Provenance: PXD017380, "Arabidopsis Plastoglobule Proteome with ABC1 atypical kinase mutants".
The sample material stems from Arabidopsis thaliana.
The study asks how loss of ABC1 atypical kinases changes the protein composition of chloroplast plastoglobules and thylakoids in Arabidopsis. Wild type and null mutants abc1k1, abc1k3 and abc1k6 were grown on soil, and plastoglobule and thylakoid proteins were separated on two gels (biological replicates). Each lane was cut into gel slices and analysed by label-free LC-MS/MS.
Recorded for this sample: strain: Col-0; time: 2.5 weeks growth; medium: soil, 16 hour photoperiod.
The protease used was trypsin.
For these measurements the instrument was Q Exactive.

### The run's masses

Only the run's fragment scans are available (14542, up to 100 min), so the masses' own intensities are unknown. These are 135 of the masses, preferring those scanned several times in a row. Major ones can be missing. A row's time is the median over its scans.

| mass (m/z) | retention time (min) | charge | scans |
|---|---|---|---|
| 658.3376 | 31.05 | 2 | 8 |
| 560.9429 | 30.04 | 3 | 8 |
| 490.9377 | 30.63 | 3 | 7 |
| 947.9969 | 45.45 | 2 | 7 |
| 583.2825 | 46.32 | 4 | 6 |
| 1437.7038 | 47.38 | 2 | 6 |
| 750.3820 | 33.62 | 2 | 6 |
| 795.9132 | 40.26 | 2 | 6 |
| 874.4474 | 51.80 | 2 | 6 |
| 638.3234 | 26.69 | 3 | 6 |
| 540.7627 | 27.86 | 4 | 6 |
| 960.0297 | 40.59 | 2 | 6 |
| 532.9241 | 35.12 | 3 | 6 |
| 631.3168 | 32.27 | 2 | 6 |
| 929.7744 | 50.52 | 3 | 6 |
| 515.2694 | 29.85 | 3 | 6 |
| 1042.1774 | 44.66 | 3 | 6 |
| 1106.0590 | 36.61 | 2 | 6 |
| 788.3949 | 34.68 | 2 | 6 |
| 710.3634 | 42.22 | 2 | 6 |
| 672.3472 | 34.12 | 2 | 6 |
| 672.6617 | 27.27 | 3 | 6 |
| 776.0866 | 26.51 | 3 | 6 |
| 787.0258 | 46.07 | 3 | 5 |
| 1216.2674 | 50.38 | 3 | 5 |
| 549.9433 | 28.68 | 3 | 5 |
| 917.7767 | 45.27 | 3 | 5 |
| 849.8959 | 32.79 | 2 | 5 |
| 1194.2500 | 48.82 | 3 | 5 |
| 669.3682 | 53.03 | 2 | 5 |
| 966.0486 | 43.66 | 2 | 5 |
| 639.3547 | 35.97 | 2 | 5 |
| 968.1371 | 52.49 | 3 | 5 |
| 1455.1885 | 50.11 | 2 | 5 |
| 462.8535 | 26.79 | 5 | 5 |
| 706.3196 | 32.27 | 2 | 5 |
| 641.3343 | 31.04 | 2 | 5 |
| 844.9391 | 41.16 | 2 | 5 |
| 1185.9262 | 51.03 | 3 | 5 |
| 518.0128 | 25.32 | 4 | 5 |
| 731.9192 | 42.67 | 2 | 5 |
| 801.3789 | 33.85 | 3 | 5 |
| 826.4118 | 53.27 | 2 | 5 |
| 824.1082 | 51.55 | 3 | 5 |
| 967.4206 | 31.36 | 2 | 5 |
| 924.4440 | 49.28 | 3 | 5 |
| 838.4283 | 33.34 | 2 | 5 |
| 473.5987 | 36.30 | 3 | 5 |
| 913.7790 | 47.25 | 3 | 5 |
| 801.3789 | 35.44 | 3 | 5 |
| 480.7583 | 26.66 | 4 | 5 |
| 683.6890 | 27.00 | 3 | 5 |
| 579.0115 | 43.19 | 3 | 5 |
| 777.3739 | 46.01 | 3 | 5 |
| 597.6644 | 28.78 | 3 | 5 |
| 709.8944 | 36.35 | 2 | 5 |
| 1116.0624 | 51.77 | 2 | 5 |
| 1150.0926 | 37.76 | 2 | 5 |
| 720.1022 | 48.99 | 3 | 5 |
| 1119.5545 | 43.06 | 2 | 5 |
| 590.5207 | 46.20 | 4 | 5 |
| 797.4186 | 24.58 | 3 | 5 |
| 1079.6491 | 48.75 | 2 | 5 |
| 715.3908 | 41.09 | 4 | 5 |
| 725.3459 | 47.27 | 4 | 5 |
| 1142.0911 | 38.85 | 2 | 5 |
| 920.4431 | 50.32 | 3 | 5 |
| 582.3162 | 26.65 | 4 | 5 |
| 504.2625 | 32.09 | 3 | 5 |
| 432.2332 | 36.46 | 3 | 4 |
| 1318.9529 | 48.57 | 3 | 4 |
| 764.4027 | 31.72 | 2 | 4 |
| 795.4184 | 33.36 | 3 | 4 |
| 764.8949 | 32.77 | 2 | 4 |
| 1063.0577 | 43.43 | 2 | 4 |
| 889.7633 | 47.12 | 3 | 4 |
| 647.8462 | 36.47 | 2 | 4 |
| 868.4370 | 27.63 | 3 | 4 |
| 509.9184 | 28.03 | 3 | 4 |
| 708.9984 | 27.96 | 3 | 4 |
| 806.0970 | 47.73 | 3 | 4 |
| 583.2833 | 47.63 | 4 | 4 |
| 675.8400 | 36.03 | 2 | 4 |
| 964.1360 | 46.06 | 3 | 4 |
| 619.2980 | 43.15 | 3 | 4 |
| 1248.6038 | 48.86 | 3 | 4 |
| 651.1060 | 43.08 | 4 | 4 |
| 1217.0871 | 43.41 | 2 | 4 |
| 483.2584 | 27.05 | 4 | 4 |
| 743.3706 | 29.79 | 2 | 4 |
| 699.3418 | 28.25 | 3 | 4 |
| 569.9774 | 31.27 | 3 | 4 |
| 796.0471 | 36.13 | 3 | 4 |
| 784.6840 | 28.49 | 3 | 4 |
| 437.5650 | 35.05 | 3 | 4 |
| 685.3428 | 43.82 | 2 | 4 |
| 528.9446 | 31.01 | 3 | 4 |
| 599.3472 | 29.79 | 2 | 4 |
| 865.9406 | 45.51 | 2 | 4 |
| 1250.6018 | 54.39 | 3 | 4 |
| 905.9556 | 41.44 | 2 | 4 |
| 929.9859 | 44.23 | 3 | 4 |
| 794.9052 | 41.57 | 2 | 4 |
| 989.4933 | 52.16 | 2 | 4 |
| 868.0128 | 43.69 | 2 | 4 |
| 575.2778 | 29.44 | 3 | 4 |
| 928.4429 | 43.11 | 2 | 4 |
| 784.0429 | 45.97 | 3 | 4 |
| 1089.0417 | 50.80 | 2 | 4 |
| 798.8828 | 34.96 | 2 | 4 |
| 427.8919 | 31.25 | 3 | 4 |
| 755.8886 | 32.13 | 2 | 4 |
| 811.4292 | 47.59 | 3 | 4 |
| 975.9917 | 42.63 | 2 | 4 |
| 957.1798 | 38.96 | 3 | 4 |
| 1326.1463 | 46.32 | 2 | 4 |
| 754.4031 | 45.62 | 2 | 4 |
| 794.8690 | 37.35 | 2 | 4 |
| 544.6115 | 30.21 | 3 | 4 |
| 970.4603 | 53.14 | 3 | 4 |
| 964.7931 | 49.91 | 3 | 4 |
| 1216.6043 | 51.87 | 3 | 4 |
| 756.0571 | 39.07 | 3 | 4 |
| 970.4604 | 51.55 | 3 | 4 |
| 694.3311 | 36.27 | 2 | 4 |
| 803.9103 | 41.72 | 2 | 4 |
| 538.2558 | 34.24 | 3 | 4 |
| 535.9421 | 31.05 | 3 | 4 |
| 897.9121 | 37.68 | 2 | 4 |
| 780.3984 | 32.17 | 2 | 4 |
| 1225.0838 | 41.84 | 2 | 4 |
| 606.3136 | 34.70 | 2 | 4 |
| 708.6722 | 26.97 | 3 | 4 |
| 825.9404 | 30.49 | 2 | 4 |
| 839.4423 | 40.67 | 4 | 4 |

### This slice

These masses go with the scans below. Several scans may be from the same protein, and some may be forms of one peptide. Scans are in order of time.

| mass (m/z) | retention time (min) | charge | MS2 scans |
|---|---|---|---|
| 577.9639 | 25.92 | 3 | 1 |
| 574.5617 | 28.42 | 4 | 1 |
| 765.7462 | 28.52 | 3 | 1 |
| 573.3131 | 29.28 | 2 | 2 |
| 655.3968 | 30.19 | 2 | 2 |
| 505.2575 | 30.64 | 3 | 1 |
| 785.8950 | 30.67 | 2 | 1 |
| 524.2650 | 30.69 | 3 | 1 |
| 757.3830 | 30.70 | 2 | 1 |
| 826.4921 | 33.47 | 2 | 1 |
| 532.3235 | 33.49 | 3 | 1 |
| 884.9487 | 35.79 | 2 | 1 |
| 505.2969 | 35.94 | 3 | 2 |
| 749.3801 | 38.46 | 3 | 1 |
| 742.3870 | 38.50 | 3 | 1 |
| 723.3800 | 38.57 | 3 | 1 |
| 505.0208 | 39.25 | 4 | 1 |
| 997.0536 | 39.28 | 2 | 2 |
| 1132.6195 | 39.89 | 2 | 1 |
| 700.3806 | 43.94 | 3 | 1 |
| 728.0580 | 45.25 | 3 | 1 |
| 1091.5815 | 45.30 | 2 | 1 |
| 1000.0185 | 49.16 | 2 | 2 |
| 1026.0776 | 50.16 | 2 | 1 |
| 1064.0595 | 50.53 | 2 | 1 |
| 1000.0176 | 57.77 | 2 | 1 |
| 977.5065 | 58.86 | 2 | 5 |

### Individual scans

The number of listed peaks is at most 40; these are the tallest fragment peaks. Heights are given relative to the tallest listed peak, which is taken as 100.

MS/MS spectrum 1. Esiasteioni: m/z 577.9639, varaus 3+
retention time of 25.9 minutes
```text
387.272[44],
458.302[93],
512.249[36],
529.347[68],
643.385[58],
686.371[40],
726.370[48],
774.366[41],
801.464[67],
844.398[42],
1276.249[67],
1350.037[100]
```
Putative IDs: {"NHIYTSGASGTNAAVIR": "90%"}
Identified fragments:
458.302,y4
529.347,y5
801.464,y8
643.385,y6
387.272,y3
844.398,b8

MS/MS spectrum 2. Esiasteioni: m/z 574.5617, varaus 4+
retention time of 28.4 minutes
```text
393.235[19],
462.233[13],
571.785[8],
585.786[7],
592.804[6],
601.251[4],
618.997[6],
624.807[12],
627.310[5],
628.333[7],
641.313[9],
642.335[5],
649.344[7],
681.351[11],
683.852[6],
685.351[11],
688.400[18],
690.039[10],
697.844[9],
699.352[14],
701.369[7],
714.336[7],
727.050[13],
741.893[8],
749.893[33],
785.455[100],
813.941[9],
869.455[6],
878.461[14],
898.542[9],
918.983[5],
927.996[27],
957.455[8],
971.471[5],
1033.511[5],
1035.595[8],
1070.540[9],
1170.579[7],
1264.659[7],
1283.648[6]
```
Putative IDs: {"VQNVVEKPHNDHLPLLEASR": "99%"}
Identified fragments:
785.455,y7
749.893,y13++
927.996,y16++
393.235,y7++
688.400,y6
878.461,y15++
699.352,b12++
462.233,y4
690.039,y18+++
813.941,y14++
898.542,y8
1035.595,y9
1264.659,y11
701.369,y12++
714.336,internal PHNDHL
869.455,y15-H2O++
618.997,y16+++
918.983,y16-H2O++
601.251,internal PHNDH

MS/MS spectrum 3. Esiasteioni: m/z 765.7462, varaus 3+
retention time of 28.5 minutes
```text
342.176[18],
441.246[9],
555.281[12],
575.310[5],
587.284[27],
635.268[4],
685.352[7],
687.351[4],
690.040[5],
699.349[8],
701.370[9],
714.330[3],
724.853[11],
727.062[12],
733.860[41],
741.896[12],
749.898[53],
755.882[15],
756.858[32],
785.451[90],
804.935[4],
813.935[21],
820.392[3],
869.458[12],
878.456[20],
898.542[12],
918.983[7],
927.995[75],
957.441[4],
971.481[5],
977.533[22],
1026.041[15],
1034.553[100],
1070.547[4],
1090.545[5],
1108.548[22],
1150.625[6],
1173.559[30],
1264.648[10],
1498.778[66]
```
Same neutral mass as scan 2, at another charge and at about the same time. Recurring here: scan 2's y8, y11, y12++, y13++, y14++, y15++, y16++ and y18+++.
Putative IDs: {"VQNVVEKPHNDHLPLLEASR": "99%"}
Identified fragments:
1034.553,y18++
785.451,y7
927.995,y16++
1498.778,y13
749.898,y13++
977.533,y17++
813.935,y14++
878.456,y15++
342.176,b3
1026.041,y18-NH3++
755.882,b13++
898.542,y8
869.458,y15-H2O++
1264.648,y11
441.246,b4
701.370,y12++
699.349,b12++
918.983,y16-H2O++
1150.625,y10
690.040,y18+++
575.310,y5
804.935,y14-H2O++
714.330,internal PHNDHL

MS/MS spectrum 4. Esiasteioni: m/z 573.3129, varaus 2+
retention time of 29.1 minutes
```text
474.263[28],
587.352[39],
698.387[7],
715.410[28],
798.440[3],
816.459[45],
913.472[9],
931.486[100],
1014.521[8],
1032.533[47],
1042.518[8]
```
Putative IDs: {"LTDTQLAEVR": "99%"}
Identified fragments:
931.486,y8
1032.533,y9
816.459,y7
587.352,y5
474.263,y4
715.410,y6
913.472,y8-H2O
1014.521,y9-H2O
698.387,y6-NH3
798.440,y7-H2O

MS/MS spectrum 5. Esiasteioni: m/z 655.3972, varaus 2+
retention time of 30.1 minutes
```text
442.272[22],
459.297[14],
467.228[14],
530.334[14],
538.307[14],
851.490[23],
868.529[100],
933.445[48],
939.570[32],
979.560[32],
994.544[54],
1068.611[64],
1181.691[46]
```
Putative IDs: {"KLEAPQLAQIAK": "99%"}
Identified fragments:
868.529,y8
1068.611,y10
1181.691,y11
939.570,y9
979.560,b9
851.490,b8
442.272,b4
530.334,y5
538.307,b10-NH3++
459.297,y4

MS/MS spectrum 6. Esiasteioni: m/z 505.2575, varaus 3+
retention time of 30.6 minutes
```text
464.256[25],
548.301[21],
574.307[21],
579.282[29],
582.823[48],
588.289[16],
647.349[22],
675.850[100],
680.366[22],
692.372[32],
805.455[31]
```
Putative IDs: {"YGESGSKLIDMSVK": "99%"}
Identified fragments:
675.850,y13++
582.823,y11++
692.372,y6
805.455,y7
579.282,y5
464.256,y4
647.349,y12++
574.307,y11-NH3++

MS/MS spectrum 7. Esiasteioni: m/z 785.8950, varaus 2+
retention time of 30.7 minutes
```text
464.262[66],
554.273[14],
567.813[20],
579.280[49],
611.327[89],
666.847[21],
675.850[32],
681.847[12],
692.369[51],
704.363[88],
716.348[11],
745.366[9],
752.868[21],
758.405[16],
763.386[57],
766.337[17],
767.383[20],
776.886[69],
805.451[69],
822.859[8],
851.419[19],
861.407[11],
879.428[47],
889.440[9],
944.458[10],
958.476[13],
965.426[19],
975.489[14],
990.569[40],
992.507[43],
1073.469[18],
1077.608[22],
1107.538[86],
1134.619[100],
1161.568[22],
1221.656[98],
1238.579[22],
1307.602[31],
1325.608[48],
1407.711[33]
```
Against scan 6, this peptide measures about 57.02 Da heavier. Recurring here: scan 6's y4, y5, y6 and y7. Shifted by that mass, divided by the ion's charge: scan 6's y11++ to 611.327, y12++ to 675.850, y13++ to 704.363.
Putative IDs: {"YGESGSK(cam)LIDMSVK": "90%"}
Identified fragments:
1134.619,y10
1221.656,y11
611.327,y11++
704.363,y13++
1107.538,b10
805.451,y7
776.886,p-H2O++
464.262,y4
692.369,y6
579.280,y5
1325.608,b12
879.428,b8
992.507,b9
990.569,y8
1407.711,y13
675.850,y12++
1307.602,b12-H2O
1077.608,y9
1238.579,b11
666.847,y12-H2O++
567.813,y10++
766.337,b7
975.489,b9-NH3
554.273,b10++
861.407,b8-H2O

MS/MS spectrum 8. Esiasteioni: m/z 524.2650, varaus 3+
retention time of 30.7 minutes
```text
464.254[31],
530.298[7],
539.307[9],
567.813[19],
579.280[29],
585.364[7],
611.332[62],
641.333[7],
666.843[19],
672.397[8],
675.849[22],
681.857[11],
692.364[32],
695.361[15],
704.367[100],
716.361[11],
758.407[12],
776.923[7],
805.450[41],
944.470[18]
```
Same neutral mass as scan 7, at another charge and at about the same time. Recurring here: scan 7's y4, y5, y6, y7, y10++, y11++, y12++ and y13++.
Putative IDs: {"YGESGSK(cam)LIDMSVK": "70%"}
Identified fragments:
704.367,y13++
611.332,y11++
805.450,y7
692.364,y6
464.254,y4
579.280,y5
675.849,y12++
666.843,y12-H2O++
567.813,y10++
695.361,y13-H2O++
539.307,y9++
530.298,y9-H2O++

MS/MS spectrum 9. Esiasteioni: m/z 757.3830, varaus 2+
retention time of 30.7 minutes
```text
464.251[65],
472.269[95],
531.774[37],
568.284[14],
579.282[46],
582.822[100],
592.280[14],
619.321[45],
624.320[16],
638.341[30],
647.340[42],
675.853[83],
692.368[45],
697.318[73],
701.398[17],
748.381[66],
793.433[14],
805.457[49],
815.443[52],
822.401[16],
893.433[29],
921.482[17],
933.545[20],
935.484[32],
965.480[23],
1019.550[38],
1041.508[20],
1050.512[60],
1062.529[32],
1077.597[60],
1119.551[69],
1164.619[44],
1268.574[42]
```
The same neutral mass as scan 6, in a different charge state and at about the same time. The peaks in common include scan 6's y4, y5, y6, y7, y11++, y12++ and y13++.
Putative IDs: {"YGESGSKLIDMSVK": "99%"}
Identified fragments:
582.822,y11++
675.853,y13++
748.381,p-H2O++
464.251,y4
1050.512,b10
1077.597,y10
805.457,y7
579.282,y5
692.368,y6
1164.619,y11
1268.574,b12
647.340,y12++
935.484,b9
638.341,y12-H2O++
933.545,y8
822.401,b8

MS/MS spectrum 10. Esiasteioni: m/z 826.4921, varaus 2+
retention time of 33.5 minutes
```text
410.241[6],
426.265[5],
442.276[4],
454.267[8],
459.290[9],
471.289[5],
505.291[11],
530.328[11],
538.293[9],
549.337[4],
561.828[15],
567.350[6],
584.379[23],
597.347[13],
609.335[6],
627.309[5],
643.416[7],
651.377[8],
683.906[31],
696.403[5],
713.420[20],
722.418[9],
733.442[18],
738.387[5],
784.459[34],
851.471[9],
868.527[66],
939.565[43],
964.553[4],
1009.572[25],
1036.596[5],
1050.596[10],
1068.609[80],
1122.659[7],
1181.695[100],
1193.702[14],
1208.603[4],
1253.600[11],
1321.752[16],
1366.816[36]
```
Against scan 5, the neutral mass is about 342.19 Da heavier. The peaks in common include that scan's y4, y5, y8, y9, y10 and y11. Shifted by that mass: that scan's b4 to 784.459 (b7 here), b8 to 1193.702 (b11 here), b9 to 1321.752 (b12 here).
Putative IDs: {"SVVK(cam)LEAPQLAQIAK": "90%"}
Identified fragments:
1181.695,y11
1068.609,y10
868.527,y8
939.565,y9
1366.816,y12
784.459,b7
683.906,y12++
1009.572,b9
584.379,b5
713.420,b6
733.442,y13++
1321.752,b12
561.828,b10++
1193.702,b11
597.347,b11++
530.328,y5
505.291,b9++
1050.596,y10-H2O
459.290,y4
454.267,b4-NH3
643.416,y6
1122.659,b10
410.241,internal APQL
567.350,b5-NH3
696.403,b6-NH3
471.289,b4

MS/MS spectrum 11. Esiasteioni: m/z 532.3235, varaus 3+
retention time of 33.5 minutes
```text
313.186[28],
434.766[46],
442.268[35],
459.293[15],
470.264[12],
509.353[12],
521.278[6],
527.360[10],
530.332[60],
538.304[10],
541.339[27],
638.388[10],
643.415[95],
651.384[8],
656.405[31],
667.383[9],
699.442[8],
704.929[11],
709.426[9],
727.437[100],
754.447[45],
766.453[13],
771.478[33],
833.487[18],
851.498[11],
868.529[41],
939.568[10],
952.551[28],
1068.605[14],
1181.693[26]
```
Against scan 10, the neutral mass is about 57.02 Da lighter. The peaks in common include scan 10's y4, y5, y6, y8, y9, y10 and y11. Shifted by that mass, divided by the ion's charge: that scan's b5 to 527.360, b6 to 656.405, b7 to 727.437, b9 to 952.551, y13++ to 704.929.
Putative IDs: {"SVVKLEAPQLAQIAK": "99%"}
Identified fragments:
727.437,b7
643.415,y6
530.332,y5
434.766,y8++
754.447,y7-NH3
868.529,y8
442.268,y4-NH3
771.478,y7
656.405,b6
952.551,b9
313.186,internal QLA
1181.693,y11
459.293,y4
1068.605,y10
509.353,b5-H2O
704.929,y13++
851.498,y8-NH3
939.568,y9
538.304,internal PQLAQ
638.388,b6-H2O
527.360,b5
709.426,b7-H2O
699.442,a7
651.384,internal PQLAQI

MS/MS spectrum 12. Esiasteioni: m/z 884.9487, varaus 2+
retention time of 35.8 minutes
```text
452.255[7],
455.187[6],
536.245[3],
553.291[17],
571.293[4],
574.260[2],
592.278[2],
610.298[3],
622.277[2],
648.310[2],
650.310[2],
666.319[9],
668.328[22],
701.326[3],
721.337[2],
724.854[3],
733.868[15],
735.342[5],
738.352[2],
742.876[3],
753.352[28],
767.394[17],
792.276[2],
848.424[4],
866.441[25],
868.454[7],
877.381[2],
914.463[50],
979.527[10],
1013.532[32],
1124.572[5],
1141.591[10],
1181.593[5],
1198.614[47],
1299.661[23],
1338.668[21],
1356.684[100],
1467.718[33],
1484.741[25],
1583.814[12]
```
Putative IDs: {"GQVQGTGQVFVDTFGTK": "99%"}
Identified fragments:
1356.684,y13
914.463,y8
1198.614,y11
1467.718,y14-NH3
1013.532,y9
1484.741,y14
1299.661,y12
668.328,y6
1338.668,y13-H2O
767.394,y7
733.868,y14-H2O++
1583.814,y15
1141.591,y10
452.255,y4
1124.572,y10-NH3
1181.593,y11-NH3
742.876,y14++
610.298,b7-H2O
738.352,b8-H2O
650.310,y6-H2O

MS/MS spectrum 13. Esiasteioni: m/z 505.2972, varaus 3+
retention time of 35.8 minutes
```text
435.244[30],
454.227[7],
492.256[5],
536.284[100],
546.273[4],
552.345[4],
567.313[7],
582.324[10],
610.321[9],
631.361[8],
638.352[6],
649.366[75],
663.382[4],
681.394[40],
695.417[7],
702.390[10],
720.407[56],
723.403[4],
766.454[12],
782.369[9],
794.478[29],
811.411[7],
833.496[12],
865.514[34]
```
Putative IDs: {"VKGPLGELALTYPR": "90%"}
Identified fragments:
536.284,y4
649.366,y5
720.407,y6
681.394,b7
865.514,b9
794.478,b8
833.496,y7
702.390,y6-H2O
631.361,y5-H2O
663.382,b7-H2O
552.345,b6

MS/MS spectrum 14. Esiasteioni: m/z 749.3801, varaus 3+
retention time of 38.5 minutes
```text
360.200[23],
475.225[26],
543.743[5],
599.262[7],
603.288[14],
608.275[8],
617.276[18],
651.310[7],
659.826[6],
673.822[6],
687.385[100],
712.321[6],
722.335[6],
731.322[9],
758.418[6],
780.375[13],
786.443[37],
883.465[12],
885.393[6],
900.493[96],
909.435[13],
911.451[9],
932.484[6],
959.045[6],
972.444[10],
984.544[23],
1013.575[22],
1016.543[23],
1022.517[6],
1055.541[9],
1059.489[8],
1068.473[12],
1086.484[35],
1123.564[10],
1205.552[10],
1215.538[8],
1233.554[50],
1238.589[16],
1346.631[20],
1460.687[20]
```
Putative IDs: {"SSSLQSH(cam)TSNFLNVLVDANR": "35%"}
Identified fragments:
687.385,y6
900.493,y8
1233.554,b11
786.443,y7
1086.484,b10
475.225,y4
360.200,y3
1013.575,y9
1460.687,b13
1346.631,b12
617.276,b11++
780.375,b14++
1068.473,b10-H2O
883.465,y8-NH3
1205.552,a11
972.444,b9
1123.564,p++
1215.538,b11-H2O
608.275,b11-H2O++
885.393,b8
673.822,b12++
722.335,b13-NH3++
543.743,b10++

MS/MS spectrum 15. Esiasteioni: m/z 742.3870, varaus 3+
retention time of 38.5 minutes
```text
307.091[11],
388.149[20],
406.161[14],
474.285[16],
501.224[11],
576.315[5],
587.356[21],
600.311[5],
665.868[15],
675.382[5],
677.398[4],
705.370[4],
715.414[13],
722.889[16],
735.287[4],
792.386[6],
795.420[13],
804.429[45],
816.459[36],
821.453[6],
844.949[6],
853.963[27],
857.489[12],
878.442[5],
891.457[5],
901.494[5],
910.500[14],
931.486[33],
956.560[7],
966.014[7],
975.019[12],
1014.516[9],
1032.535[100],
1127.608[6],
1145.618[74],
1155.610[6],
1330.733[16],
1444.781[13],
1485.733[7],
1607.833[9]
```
Compared with scan 4, the neutral mass is about 1079.53 Da heavier. Recurring here: that scan's y5, y6, y7, y8 and y9.
Putative IDs: {"EFELVYNK(cam)LTDTQLAEVR": "90%"}
Identified fragments:
1032.535,y9
1145.618,y10
804.429,y13++
816.459,y7
931.486,y8
853.963,y14++
587.356,y5
388.149,b3-H2O
722.889,y12++
1330.733,y11
665.868,y11++
406.161,b3
910.500,y15++
795.420,y13-H2O++
715.414,y6
1444.781,y12
975.019,y16++
1014.516,y9-H2O
1607.833,y13
966.014,y16-H2O++
844.949,y14-H2O++
1127.608,y10-H2O
576.315,internal YNK(cam)L
901.494,y15-H2O++
600.311,b5-H2O

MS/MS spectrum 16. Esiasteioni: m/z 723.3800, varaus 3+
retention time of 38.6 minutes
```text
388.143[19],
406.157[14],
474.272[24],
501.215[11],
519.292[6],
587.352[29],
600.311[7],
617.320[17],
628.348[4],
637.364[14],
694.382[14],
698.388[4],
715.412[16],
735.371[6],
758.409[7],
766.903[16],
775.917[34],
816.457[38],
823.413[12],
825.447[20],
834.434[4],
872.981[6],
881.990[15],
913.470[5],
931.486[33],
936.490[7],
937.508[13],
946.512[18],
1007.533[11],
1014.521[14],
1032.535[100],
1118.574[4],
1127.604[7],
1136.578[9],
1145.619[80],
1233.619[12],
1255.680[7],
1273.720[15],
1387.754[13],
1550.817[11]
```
Relative to scan 15, this peptide measures about 57.02 Da lighter. Shared peaks include that scan's b3, y5, y6, y7, y8, y9 and y10. Shifted by that mass, divided by the ion's charge: scan 15's y11 to 1273.720, y11++ to 637.364, y12 to 1387.754, y12++ to 694.382, y13 to 1550.817.
Putative IDs: {"EFELVYNKLTDTQLAEVR": "99%"}
Identified fragments:
1032.535,y9
1145.619,y10
816.457,y7
775.917,y13++
931.486,y8
587.352,y5
474.272,y4
825.447,y14++
946.512,y16++
766.903,y13-H2O++
715.412,y6
1273.720,y11
881.990,y15++
637.364,y11++
1014.521,y9-H2O
694.382,y12++
406.157,b3
1387.754,y12
937.508,y16-H2O++
1550.817,y13
1127.604,y10-H2O
600.311,b5-H2O
519.292,internal YNKL
872.981,y15-H2O++
913.470,y8-H2O
698.388,y6-NH3
628.348,y11-H2O++

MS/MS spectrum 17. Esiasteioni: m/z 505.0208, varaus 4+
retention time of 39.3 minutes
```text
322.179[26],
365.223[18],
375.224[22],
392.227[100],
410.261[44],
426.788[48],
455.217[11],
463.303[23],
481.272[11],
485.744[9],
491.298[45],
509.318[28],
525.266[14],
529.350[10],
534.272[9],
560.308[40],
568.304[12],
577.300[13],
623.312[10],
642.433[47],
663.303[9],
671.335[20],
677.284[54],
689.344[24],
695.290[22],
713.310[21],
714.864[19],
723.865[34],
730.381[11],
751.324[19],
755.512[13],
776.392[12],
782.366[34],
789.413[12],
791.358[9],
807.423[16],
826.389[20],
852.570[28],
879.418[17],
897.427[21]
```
Putative IDs: {"QPIAVPSNVTIALEGQDLK with an aluminium ion in place of three protons (+23.958 Da); the site is not settled": "40%"}
Identified fragments:
392.227,b4-H2O
491.298,b5-H2O
560.308,y5
322.179,b3-NH3
695.290,y6-H2O
375.224,y3
713.310,y6
897.427,y8
826.389,y7
879.418,y8-H2O
807.423,b8
789.413,b8-H2O

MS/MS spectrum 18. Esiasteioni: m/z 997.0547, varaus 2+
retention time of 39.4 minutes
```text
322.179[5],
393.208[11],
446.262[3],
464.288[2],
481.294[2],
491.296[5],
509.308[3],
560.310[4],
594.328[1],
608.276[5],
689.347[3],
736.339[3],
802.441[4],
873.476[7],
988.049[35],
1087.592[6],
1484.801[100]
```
Putative IDs: {"QPIAVPSNVTIALEGQDLK": "90%"}
Identified fragments:
1484.801,y14
988.049,p-H2O++
393.208,b4-NH3
873.476,y8
1087.592,y10
491.296,b5-H2O
322.179,b3-NH3
802.441,y7
560.310,y5
509.308,b5
689.347,y6

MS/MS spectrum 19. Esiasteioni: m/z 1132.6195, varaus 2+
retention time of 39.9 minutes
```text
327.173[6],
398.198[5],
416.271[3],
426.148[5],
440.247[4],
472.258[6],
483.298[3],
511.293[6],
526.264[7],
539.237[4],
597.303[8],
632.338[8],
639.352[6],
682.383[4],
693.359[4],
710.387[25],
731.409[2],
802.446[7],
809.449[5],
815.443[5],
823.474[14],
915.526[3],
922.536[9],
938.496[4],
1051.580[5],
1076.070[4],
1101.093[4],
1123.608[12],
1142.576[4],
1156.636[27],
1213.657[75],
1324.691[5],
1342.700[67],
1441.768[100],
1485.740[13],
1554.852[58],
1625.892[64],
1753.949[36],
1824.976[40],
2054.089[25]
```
Putative IDs: {"IPTQAQAIVEGPGSLAVSELQR": "99%"}
Identified fragments:
1441.768,y14
1213.657,y12
1342.700,y13
1625.892,y16
1554.852,y15
1824.976,y18
1753.949,y17
1156.636,y11
2054.089,y20
710.387,b7
823.474,b8
1123.608,p-H2O++
922.536,b9
597.303,internal PTQAQA
632.338,y5
526.264,internal PTQAQ
802.446,y7
639.352,b6
511.293,b5
1324.691,y13-H2O
1051.580,b10
1076.070,y21++
693.359,b7-NH3
440.247,b4
915.526,y8
483.298,a5
731.409,y6

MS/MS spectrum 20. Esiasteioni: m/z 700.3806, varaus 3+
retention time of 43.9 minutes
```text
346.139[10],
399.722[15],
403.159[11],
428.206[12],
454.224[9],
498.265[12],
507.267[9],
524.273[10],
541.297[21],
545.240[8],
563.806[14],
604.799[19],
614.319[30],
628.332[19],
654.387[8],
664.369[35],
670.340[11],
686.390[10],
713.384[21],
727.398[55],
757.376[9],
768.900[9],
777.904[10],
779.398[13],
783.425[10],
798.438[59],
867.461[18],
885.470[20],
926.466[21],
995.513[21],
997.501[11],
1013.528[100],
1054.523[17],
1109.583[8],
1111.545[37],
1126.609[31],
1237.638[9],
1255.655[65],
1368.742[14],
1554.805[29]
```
Putative IDs: {"KQLEDIASQLELGEIQLAT": "99%"}
Identified fragments:
1013.528,b9
1255.655,b11
798.438,b7
727.398,b6
1126.609,b10
614.319,b5
1554.805,b14
995.513,b9-H2O
713.384,b13++
885.470,b8
628.332,b11++
867.461,b8-H2O
399.722,b7++
1368.742,b12
563.806,b10++
498.265,b9-H2O++
777.904,b14++
1237.638,b11-H2O
507.267,b9++
768.900,b14-H2O++
1109.583,b10-NH3

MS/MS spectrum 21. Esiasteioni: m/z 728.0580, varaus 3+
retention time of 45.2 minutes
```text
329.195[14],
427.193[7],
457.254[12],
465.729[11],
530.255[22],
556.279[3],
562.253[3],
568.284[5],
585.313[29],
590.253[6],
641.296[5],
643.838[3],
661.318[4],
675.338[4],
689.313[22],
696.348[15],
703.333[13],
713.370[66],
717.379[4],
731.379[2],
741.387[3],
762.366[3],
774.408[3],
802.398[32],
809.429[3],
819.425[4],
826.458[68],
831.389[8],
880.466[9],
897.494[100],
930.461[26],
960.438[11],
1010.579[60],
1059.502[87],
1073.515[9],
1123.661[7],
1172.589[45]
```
Putative IDs: {"VPDVDYIQELLAIQQQGPR": "99%"}
Identified fragments:
897.494,y8
1059.502,b9
826.458,y7
713.370,y6
1010.579,y9
1172.589,b10
802.398,b7
585.313,y5
930.461,b8
689.313,b6
696.348,y6-NH3
329.195,y3
703.333,internal PDVDYI
457.254,y4
880.466,y8-NH3
1123.661,y10
568.284,y5-NH3
661.318,a6
809.429,y7-NH3
774.408,a7

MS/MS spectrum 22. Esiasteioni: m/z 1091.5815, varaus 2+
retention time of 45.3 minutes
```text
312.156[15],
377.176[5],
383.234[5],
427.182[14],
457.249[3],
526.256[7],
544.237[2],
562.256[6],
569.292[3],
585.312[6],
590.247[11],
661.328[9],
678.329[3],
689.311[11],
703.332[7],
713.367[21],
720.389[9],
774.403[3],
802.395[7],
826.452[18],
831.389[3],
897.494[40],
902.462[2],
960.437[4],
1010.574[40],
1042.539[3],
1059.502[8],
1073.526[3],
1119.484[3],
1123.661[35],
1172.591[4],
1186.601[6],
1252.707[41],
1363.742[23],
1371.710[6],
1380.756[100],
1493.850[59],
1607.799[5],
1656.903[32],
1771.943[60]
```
The same neutral mass as scan 21, at another charge and at about the same time. Recurring here: scan 21's b10, y4, y5, y6, y7, y8, y9 and y10.
Putative IDs: {"VPDVDYIQELLAIQQQGPR": "99%"}
Identified fragments:
1380.756,y12
1771.943,y15
1493.850,y13
1252.707,y11
1010.574,y9
897.494,y8
1123.661,y10
1656.903,y14
1363.742,y12-NH3
713.367,y6
826.452,y7
312.156,b3
427.182,internal PDVD
590.247,internal PDVDY
689.311,b6
1059.502,b9
802.395,b7
703.332,internal PDVDYI
526.256,b5
585.312,y5
1172.591,b10
457.249,y4
774.403,a7

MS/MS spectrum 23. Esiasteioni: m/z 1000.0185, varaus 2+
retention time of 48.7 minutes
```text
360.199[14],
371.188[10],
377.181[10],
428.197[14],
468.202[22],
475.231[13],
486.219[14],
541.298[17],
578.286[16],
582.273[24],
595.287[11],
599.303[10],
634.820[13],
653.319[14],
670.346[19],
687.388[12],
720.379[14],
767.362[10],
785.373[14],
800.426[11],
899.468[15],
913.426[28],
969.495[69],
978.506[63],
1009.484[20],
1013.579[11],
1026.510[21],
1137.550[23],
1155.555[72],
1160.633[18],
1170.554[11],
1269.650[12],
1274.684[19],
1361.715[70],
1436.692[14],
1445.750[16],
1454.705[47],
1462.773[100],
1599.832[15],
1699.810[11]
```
Against scan 20, the neutral mass is about 100.10 Da lighter. Moved by the same mass: that scan's b8 to 785.373 (b7 here), b9 to 913.426 (b8 here), b10 to 1026.510 (b9 here), b11 to 1155.555 (b10 here), b14 to 1454.705 (b13 here).
Putative IDs: {"QLEDIAS(fo)QLELGEIQLAT": "90%"}
Identified fragments:
1155.555,b10
1454.705,b13
913.426,b8
582.273,b5-NH3
1137.550,b10-H2O
468.202,b4-H2O
1026.510,b9
1009.484,b9-NH3
670.346,b6
1436.692,b13-H2O
653.319,b6-NH3
486.219,b4
785.373,b7
371.188,b3
599.303,b5
767.362,b7-H2O

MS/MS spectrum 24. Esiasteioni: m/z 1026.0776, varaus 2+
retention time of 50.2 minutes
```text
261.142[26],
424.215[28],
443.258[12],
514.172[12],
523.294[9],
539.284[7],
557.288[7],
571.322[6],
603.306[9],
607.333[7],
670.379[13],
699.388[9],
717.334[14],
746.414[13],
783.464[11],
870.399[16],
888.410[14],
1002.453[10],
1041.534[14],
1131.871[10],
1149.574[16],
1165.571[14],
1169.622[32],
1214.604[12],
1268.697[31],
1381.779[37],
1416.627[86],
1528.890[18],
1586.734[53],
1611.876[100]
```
Putative IDs: {"INIVTEIVKEFELVYNK": "90%"}
Identified fragments:
1611.876,y13
1381.779,y11
1169.622,y9
1268.697,y10
424.215,y3
1528.890,b13
1041.534,y8
670.379,b6
783.464,b7
523.294,y4
699.388,b12-H2O++

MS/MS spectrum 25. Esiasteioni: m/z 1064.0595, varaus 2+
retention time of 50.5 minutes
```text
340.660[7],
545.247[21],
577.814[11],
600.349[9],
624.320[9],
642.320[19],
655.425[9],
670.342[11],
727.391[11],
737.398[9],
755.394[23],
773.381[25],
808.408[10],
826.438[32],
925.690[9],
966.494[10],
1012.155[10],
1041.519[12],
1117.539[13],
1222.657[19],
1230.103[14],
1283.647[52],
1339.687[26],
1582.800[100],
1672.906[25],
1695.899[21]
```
Against scan 20, the neutral mass is about 27.98 Da heavier. Moved by the same mass, divided by the ion's charge: scan 20's b6 to 755.394, b7 to 826.438, b9 to 1041.519, b11 to 1283.647, b13++ to 727.391.
Putative IDs: {"(fo)-KQLEDIASQLELGEIQLAT": "75%"}
Identified fragments:
1582.800,b14
1283.647,b11
826.438,b7
755.394,b6
1695.899,b15
642.320,b5
1041.519,b9
727.391,b13++
577.814,b10++
808.408,b7-H2O
737.398,b6-H2O

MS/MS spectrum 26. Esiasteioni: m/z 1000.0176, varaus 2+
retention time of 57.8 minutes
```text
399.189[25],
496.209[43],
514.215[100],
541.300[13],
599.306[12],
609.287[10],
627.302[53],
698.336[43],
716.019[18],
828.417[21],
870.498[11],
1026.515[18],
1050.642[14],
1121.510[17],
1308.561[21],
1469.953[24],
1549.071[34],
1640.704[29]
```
Putative IDs: {"(fo)-QLEDIASQLELGEIQLAT": "40%"}
Identified fragments:
514.215,b4
627.302,b5
496.209,b4-H2O
698.336,b6
399.189,b3
1026.515,b9
599.306,a5
609.287,b5-H2O

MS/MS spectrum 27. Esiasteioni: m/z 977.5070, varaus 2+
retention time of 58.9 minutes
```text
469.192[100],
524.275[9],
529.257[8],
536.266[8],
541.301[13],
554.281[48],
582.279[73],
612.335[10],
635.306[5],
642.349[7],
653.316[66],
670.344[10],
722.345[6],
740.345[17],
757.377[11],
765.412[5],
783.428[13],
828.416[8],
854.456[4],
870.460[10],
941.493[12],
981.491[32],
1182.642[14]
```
Against scan 20, this peptide measures about 145.12 Da lighter. Moved by the same mass: that scan's b5 to 469.192 (b4 here), b6 to 582.279 (b5 here), b7 to 653.316 (b6 here), b8 to 740.345 (b7 here), b10 to 981.491 (b9 here).
Putative IDs: {"(pyro)-QLEDIASQLELGEIQLAT": "90%"}
Identified fragments:
469.192,b4
582.279,b5
653.316,b6
554.281,a5
981.491,b9
740.345,b7
635.306,b6-H2O

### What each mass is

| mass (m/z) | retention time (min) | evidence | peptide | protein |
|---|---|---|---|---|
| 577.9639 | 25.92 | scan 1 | NHIYTSGASGTNAAVIR | a variant or close relative of hypothetical protein (A0A654FJC0) |
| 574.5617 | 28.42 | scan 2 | VQNVVEKPHNDHLPLLEASR | a variant or close relative of hypothetical protein (A0A654FJC0) |
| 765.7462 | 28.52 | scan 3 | VQNVVEKPHNDHLPLLEASR | a variant or close relative of hypothetical protein (A0A654FJC0) |
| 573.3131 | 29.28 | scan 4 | LTDTQLAEVR | ATPD |
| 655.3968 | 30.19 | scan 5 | KLEAPQLAQIAK | ATPD |
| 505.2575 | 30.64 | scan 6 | YGESGSKLIDMSVK | ATPD |
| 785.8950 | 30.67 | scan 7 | YGESGSK(cam)LIDMSVK | ATPD |
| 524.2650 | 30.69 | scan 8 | YGESGSK(cam)LIDMSVK (uncertain) | ATPD, if the peptide is right |
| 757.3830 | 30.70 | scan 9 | YGESGSKLIDMSVK | ATPD |
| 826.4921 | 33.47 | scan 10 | SVVK(cam)LEAPQLAQIAK | ATPD |
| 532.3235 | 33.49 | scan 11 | SVVKLEAPQLAQIAK | ATPD |
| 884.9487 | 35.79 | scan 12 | GQVQGTGQVFVDTFGTK | FKBP17-2 |
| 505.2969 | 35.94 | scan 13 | VKGPLGELALTYPR | RPL6 |
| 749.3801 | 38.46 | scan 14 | SSSLQSH(cam)TSNFLNVLVDANR (only a guess) | ATPD, if the peptide is right |
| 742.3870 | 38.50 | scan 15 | EFELVYNK(cam)LTDTQLAEVR | ATPD |
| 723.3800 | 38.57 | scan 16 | EFELVYNKLTDTQLAEVR | ATPD |
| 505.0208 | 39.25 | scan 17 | QPIAVPSNVTIALEGQDLK with an aluminium ion in place of three protons (+23.958 Da) (unlocalised) (only a guess) | RPL6, if the peptide is right |
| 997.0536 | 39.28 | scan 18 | QPIAVPSNVTIALEGQDLK | RPL6 |
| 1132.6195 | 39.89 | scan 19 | IPTQAQAIVEGPGSLAVSELQR | hypothetical protein (A0A654FJC0) |
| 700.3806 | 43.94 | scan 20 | KQLEDIASQLELGEIQLAT | ATPD |
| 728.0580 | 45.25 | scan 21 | VPDVDYIQELLAIQQQGPR | hypothetical protein (A0A654FJC0) |
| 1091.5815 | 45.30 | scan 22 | VPDVDYIQELLAIQQQGPR | hypothetical protein (A0A654FJC0) |
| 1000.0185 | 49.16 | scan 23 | QLEDIAS(fo)QLELGEIQLAT | ATPD |
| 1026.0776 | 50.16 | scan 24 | INIVTEIVKEFELVYNK | ATPD |
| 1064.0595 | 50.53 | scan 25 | (fo)-KQLEDIASQLELGEIQLAT (uncertain) | ATPD, if the peptide is right |
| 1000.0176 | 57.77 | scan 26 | (fo)-QLEDIASQLELGEIQLAT (only a guess) | ATPD, if the peptide is right |
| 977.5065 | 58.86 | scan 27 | (pyro)-QLEDIASQLELGEIQLAT | ATPD |

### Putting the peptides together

- Scans 1, 2, 3, 19, 21 and 22: 4 peptides of hypothetical protein (AN1_LOCUS16367, A0A654FJC0) or of its close relatives.
- Scans 4, 5, 6, 7, 9, 10, 11, 15, 16, 20, 23, 24 and 27: 8 peptides of ATP synthase subunit delta, chloroplastic (ATPD, Q9SSS9). These scans cover residues 132-173 and 202-234 of its 234 residues. Scans 8, 14, 25 and 26 may belong here too.
- Scans 13 and 18: 2 peptides of Large ribosomal subunit protein uL6c (RPL6, O23049). These scans cover residues 49-81 of its 223 residues. Scan 17 may belong here too.